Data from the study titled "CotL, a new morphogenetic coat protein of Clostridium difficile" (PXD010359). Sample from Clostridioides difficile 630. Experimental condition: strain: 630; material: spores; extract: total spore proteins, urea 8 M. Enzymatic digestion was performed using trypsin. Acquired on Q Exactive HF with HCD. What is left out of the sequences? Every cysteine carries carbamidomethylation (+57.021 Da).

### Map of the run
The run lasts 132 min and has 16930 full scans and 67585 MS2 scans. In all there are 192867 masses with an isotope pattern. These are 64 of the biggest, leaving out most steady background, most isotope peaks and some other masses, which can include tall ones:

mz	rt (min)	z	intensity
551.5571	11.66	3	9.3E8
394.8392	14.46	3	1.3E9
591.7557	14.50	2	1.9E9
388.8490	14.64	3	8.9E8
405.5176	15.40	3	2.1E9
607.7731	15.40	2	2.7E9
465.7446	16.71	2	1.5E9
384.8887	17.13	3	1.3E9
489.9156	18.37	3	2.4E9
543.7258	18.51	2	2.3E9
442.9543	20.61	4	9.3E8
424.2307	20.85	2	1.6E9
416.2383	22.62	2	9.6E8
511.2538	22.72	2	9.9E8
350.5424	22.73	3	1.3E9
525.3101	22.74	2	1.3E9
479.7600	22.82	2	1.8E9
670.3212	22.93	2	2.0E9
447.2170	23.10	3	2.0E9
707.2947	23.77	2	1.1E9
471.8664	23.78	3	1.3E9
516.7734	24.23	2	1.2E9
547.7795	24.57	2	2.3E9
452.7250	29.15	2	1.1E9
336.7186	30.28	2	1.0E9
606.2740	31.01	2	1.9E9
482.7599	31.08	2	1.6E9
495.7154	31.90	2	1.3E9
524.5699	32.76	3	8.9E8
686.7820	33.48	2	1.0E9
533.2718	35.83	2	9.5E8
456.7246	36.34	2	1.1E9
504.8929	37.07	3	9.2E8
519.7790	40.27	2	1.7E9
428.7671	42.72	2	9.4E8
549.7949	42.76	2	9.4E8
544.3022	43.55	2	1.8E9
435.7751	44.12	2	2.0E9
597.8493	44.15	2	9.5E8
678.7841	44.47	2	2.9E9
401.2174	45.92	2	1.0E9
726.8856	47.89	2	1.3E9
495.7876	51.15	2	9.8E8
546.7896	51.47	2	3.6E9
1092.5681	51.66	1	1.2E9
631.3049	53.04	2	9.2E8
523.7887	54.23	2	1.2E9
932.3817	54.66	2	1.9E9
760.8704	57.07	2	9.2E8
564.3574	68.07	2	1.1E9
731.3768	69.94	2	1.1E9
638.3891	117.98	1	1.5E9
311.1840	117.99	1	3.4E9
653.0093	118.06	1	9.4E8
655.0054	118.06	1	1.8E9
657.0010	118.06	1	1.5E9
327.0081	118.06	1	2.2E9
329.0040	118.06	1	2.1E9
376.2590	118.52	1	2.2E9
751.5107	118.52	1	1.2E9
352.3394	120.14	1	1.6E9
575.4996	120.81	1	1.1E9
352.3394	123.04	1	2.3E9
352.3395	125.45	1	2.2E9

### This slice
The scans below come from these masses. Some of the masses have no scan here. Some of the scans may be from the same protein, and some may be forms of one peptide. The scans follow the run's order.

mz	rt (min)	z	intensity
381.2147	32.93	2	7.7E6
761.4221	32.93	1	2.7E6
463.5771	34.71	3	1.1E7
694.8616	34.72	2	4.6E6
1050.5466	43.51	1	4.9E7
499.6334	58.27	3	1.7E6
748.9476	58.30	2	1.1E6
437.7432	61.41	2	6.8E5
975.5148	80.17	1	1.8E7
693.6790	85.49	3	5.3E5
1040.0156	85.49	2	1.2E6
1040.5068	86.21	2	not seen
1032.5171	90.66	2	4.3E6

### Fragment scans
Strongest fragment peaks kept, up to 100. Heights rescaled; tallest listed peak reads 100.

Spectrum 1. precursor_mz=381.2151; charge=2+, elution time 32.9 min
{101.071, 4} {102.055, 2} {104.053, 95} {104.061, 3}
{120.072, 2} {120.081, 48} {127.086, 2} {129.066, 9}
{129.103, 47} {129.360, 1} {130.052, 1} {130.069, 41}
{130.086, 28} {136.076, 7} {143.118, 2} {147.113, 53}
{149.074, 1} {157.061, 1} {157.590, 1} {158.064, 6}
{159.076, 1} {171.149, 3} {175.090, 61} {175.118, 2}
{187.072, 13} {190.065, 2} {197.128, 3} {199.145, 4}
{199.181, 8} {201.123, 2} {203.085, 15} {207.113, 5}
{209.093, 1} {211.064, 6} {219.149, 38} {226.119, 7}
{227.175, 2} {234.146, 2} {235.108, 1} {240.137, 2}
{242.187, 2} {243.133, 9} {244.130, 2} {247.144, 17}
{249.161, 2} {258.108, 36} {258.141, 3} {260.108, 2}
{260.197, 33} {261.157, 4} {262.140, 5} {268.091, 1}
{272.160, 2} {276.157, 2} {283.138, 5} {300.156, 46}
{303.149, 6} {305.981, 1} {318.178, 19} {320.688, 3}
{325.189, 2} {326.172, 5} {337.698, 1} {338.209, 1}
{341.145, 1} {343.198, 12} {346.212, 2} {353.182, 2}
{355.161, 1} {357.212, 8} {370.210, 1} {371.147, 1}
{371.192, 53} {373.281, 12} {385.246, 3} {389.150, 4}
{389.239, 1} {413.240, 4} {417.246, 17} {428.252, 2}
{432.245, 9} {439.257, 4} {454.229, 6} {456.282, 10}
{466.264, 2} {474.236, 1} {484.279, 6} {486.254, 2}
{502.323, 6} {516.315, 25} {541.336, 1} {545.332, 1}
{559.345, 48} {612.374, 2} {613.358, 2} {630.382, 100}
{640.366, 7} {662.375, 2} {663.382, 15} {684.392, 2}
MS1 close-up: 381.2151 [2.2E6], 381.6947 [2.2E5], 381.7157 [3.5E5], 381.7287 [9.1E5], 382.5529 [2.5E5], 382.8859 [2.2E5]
Candidates, best first:
1. MAGELIK (confidence 99%)
Protein: Methylenetetrahydrofolate reductase (metF, Q189R6)
Matched peaks: {"101.071": "int(AG-CO)", "102.055": "immonium E", "104.053": "immonium M", "129.066": "int(AG)", "129.103": "y1-H2O", "130.086": "y1-NH3", "147.113": "y1", "159.076": "int(GE-CO)", "175.090": "a2", "187.072": "int(GE)", "199.181": "int(LI-CO)", "203.085": "b2", "227.175": "int(LI)", "242.187": "y2-H2O", "243.133": "int(EL)", "258.108": "int(AGE)", "260.108": "b3", "260.197": "y2", "300.156": "int(GEL)", "371.192": "int(AGEL)", "373.281": "y3", "389.150": "b4", "413.240": "int(GELI)", "502.323": "y4", "541.336": "y5-H2O", "559.345": "y5", "612.374": "y6-H2O", "613.358": "y6-NH3", "630.382": "y6"}
Probably co-isolated: VFVVGNK, charge 2, m/z 381.73; its peaks: b2 247.144, y2 261.157, y3 318.178, b3 346.212, y4 417.246, y5 516.315, y6 663.382

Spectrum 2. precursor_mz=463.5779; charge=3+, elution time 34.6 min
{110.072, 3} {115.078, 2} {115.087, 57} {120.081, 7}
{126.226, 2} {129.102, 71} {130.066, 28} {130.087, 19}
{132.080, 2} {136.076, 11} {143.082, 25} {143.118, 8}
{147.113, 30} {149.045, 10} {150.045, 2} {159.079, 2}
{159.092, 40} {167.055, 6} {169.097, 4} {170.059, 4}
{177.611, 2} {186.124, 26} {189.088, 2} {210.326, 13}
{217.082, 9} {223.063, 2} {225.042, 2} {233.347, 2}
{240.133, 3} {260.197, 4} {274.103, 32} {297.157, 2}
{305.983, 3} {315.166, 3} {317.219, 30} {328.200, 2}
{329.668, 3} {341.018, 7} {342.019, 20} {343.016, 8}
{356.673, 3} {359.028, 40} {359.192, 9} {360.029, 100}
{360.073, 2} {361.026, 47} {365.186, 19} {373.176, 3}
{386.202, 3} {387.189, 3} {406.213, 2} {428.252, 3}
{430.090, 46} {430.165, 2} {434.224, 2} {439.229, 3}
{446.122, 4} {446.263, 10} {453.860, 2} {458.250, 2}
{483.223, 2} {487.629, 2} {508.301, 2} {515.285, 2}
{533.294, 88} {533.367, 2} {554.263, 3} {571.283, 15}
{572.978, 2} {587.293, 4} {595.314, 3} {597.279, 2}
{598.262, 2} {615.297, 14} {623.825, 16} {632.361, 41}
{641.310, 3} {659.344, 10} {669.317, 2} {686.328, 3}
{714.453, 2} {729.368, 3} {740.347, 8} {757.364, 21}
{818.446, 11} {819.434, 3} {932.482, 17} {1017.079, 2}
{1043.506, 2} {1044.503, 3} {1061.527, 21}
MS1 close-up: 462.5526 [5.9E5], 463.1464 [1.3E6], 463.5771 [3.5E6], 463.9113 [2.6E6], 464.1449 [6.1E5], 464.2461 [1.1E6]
Candidates, best first:
1. AAGKENWVSEGIK (confidence 99%)
Protein: Methylenetetrahydrofolate reductase (metF, Q189R6)
Matched peaks: {"115.087": "a2", "129.102": "y1-H2O", "130.087": "y1-NH3", "143.082": "b2", "147.113": "y1", "159.092": "immonium W", "186.124": "int(GK)", "189.088": "int(SE-CO)", "217.082": "int(SE)", "260.197": "y2", "274.103": "int(SEG)", "297.157": "int(GKE-H2O)", "315.166": "int(GKE)", "317.219": "y3", "328.200": "b4", "386.202": "int(AGKE)", "387.189": "int(SEGI)", "428.252": "y4-H2O", "439.229": "b5-H2O", "446.263": "y4", "515.285": "y5-H2O", "533.294": "y5", "554.263": "b6-NH3", "571.283": "b6", "595.314": "y10++", "623.825": "y11++", "632.361": "y6", "659.344": "y12++", "729.368": "a7", "757.364": "b7", "818.446": "y7", "932.482": "y8", "1044.503": "y9-NH3", "1061.527": "y9"}

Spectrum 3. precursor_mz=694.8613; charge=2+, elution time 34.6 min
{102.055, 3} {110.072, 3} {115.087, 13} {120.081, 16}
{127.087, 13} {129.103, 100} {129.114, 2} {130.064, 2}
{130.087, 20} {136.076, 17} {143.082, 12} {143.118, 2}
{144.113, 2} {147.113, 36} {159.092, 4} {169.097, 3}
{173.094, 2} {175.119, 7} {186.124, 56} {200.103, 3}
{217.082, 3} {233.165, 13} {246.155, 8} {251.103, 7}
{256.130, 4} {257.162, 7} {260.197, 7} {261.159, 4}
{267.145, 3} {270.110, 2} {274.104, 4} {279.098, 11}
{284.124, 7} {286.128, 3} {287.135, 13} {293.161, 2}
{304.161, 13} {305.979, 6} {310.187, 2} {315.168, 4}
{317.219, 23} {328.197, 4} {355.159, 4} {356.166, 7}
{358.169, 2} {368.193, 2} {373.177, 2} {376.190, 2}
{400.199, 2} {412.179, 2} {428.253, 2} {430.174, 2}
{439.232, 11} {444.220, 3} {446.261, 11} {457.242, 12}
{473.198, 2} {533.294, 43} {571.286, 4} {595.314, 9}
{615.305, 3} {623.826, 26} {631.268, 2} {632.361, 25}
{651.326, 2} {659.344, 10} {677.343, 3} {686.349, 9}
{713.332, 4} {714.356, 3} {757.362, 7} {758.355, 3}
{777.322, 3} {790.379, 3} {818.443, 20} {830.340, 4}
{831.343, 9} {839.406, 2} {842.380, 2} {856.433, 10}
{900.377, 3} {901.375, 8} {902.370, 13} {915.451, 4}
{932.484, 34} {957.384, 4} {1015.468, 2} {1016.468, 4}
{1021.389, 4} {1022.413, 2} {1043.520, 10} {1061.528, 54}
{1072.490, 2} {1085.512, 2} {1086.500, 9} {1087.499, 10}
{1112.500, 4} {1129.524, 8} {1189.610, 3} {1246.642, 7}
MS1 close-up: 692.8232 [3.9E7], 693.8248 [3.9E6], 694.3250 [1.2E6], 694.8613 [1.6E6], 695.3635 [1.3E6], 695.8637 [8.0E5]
The same neutral mass as scan 2, at another charge and at about the same time. Recurring here: scan 2's y5, y6, y7, y8, y9, y10++, y11++ and y12++.
Candidates, best first:
1. AAGKENWVSEGIK (confidence 99%)
Protein: Methylenetetrahydrofolate reductase (metF, Q189R6)
Matched peaks: {"102.055": "immonium E", "115.087": "a2", "129.103": "y1-H2O", "130.087": "y1-NH3", "143.082": "b2", "147.113": "y1", "159.092": "immonium W", "186.124": "int(GK)", "200.103": "b3", "217.082": "int(SE)", "257.162": "int(AGK)", "260.197": "y2", "274.104": "int(SEG)", "310.187": "b4-H2O", "315.168": "int(GKE)", "317.219": "y3", "328.197": "b4", "400.199": "int(NWV)", "428.253": "y4-H2O", "430.174": "int(ENW)", "439.232": "b5-H2O", "446.261": "y4", "457.242": "b5", "533.294": "y5", "571.286": "b6", "595.314": "y10++", "615.305": "y11-NH3++", "623.826": "y11++", "632.361": "y6", "659.344": "y12++", "686.349": "precursor-NH3++", "757.362": "b7", "818.443": "y7", "839.406": "b8-NH3", "856.433": "b8", "915.451": "y8-NH3", "932.484": "y8", "1043.520": "y9-H2O", "1061.528": "y9", "1112.500": "b11-NH3", "1129.524": "b11", "1189.610": "y10", "1246.642": "y11"}

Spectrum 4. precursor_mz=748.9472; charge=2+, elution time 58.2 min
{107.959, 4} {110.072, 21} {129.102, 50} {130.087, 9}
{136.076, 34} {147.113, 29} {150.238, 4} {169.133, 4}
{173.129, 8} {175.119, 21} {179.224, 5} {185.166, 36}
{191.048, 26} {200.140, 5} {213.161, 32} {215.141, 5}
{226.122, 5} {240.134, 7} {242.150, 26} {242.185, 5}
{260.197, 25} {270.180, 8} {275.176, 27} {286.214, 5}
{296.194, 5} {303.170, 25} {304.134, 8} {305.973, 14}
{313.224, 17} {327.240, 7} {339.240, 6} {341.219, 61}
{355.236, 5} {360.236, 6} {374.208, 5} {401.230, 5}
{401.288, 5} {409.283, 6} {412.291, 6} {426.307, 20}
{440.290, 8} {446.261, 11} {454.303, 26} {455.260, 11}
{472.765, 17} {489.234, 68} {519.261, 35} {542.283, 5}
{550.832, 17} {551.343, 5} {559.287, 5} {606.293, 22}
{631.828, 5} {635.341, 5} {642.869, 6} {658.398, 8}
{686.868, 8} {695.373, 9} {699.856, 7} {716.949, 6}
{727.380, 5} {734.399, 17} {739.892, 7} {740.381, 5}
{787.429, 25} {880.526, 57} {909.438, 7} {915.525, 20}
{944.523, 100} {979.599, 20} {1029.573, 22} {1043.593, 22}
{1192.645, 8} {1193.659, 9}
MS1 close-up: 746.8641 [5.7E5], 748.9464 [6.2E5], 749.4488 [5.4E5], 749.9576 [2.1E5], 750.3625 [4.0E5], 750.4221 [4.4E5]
Candidates, best first:
1. VLAGIVPLKSPGM(ox)AK (confidence 98%)
Protein: Methylenetetrahydrofolate reductase (metF, Q189R6)
Matched peaks: {"129.102": "y1-H2O", "130.087": "y1-NH3", "147.113": "y1", "185.166": "a2", "200.140": "y2-H2O", "213.161": "b2", "242.150": "int(LAG)", "270.180": "int(GIV)", "313.224": "a4", "339.240": "int(PLK)", "341.219": "b4", "355.236": "int(LAGI)", "426.307": "a5", "454.303": "b5", "455.260": "y5-CH4SO", "472.765": "y9++", "519.261": "y5", "606.293": "y6", "642.869": "y13++", "716.949": "precursor-CH4SO++", "880.526": "y9-CH4SO", "944.523": "y9", "979.599": "y10-CH4SO", "1043.593": "y10"}

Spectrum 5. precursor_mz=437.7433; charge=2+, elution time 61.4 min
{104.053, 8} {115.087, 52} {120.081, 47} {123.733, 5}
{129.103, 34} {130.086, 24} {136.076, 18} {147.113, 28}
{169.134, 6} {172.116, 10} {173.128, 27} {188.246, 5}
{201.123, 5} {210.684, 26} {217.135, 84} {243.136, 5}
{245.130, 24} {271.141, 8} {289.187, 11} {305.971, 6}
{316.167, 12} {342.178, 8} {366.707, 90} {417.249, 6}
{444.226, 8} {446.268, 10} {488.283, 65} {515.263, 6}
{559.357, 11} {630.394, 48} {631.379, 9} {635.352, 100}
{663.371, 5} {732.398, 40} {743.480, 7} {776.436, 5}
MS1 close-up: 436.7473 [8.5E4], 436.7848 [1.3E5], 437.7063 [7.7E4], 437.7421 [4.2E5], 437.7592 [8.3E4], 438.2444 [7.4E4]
Candidates, best first: unknown

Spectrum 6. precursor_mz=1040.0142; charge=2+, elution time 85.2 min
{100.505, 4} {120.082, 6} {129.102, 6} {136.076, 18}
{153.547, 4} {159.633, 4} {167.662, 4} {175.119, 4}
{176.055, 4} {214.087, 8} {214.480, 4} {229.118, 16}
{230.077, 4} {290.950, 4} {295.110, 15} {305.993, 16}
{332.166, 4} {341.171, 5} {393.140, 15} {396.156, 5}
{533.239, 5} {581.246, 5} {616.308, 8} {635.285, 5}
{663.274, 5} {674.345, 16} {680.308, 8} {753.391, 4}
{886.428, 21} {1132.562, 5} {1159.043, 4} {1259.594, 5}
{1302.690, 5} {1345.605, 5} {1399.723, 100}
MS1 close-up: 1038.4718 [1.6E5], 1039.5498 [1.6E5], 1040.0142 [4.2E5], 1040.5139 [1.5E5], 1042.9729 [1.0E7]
Candidates, best first:
1. FM(ox)TANVPGIFVPDEQIER (confidence 99%)
Protein: Methylenetetrahydrofolate reductase (metF, Q189R6)
Matched peaks: {"120.082": "immonium F", "175.119": "y1", "295.110": "b2", "396.156": "b3", "581.246": "b5", "616.308": "b6-CH4SO", "663.274": "b6-NH3", "674.345": "y5", "680.308": "b6", "886.428": "y7", "1132.562": "y9", "1302.690": "y11", "1399.723": "y12"}

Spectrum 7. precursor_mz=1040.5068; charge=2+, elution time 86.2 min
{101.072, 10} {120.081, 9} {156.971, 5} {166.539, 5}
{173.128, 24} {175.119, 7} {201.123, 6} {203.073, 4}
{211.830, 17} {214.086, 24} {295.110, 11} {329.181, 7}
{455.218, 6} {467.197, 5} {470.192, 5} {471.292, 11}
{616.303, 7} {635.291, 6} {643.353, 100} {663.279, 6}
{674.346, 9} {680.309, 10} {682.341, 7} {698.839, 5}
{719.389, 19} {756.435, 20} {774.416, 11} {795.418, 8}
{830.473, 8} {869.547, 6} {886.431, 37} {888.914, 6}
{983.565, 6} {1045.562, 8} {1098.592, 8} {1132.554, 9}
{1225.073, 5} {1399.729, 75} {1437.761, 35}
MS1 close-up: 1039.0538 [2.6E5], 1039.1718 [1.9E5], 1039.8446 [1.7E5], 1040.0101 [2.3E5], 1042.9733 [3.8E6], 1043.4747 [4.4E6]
Candidates, best first:
1. FM(ox)TAN(deam)VPGIFVPDEQIER (confidence 40%)
2. FM(ox)TANVPGIFVPDEQIER via the M+1 peak (confidence 35%)
3. another sequence or form (confidence 25%)
The extra dalton could be deamidation or an isotope peak.
Protein: Methylenetetrahydrofolate reductase (metF, Q189R6), if the peptide is right
Matched peaks under the best match: {"101.072": "immonium Q", "120.081": "immonium F", "175.119": "y1", "295.110": "b2", "467.197": "b4", "663.279": "b6-H2O", "674.346": "y5", "886.431": "y7", "1132.554": "y9", "1399.729": "y12"}

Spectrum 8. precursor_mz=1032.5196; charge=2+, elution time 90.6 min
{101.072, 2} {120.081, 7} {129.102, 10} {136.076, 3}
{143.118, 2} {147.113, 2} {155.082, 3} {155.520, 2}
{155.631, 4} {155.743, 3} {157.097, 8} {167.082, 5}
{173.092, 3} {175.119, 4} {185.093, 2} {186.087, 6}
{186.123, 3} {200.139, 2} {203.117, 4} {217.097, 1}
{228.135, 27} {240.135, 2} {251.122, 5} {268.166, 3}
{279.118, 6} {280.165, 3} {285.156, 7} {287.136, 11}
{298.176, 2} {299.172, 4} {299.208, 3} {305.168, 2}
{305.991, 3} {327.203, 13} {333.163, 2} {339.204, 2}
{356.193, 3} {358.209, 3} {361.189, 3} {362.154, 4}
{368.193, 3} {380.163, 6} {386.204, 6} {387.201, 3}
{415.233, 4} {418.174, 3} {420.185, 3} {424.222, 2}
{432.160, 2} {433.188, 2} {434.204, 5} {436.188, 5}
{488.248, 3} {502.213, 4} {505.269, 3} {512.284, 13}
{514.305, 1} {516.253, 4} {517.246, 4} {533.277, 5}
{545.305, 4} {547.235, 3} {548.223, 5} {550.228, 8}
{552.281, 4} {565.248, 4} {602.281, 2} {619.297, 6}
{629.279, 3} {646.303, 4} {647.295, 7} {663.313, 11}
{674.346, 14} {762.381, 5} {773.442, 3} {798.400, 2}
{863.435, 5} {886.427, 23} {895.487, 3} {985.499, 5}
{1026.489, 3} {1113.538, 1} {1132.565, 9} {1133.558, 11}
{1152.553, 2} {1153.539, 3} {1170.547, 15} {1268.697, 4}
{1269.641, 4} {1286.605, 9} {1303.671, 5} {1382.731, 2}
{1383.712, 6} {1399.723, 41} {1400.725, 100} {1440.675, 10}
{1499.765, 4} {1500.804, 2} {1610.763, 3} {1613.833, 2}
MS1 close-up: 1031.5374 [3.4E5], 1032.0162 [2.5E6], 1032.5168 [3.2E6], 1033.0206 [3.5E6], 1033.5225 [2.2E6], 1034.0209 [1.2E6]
Candidates, best first:
1. FMTANVPGIFVPDEQIER via the M+1 peak (confidence 99%)
Protein: Methylenetetrahydrofolate reductase (metF, Q189R6)
Matched peaks: {"101.072": "immonium Q", "120.081": "immonium F", "175.119": "y1", "251.122": "a2", "268.166": "int(PGI)", "279.118": "b2", "285.156": "int(ANV)", "287.136": "y2-NH3", "362.154": "b3-H2O", "368.193": "int(NVPG)", "380.163": "b3", "386.204": "int(TANV)", "415.233": "int(PGIF)", "418.174": "int(MTAN)", "433.188": "b4-H2O", "514.305": "int(PGIFV)", "545.305": "y4", "547.235": "b5-H2O", "548.223": "b5-NH3", "565.248": "b5", "646.303": "b6-H2O", "647.295": "b6-NH3", "674.346": "y5", "798.400": "y14-NH3++", "886.427": "y7", "985.499": "y8", "1132.565": "y9", "1399.723": "y12", "1400.725": "y12 13C"}

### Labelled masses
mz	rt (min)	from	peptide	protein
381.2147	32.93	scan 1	MAGELIK	metF
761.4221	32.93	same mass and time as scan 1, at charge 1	MAGELIK	metF
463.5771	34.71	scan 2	AAGKENWVSEGIK	metF
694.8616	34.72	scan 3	AAGKENWVSEGIK	metF
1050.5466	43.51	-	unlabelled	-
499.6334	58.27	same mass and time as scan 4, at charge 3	VLAGIVPLKSPGM(ox)AK	metF
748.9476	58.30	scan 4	VLAGIVPLKSPGM(ox)AK	metF
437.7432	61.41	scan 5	unlabelled	-
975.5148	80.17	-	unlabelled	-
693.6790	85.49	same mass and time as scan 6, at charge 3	FM(ox)TANVPGIFVPDEQIER	metF
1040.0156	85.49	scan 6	FM(ox)TANVPGIFVPDEQIER	metF
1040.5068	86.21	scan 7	FM(ox)TAN(deam)VPGIFVPDEQIER (only a guess)	metF, if the peptide is right
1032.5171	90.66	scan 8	FMTANVPGIFVPDEQIER via the M+1 peak	metF

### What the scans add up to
- Scans 1, 2, 3, 4, 6 and 8: 4 peptides of Methylenetetrahydrofolate reductase (metF, Q189R6). These scans cover residues 208-240 and 243-262 of its 293 residues. Scan 7 may belong here too.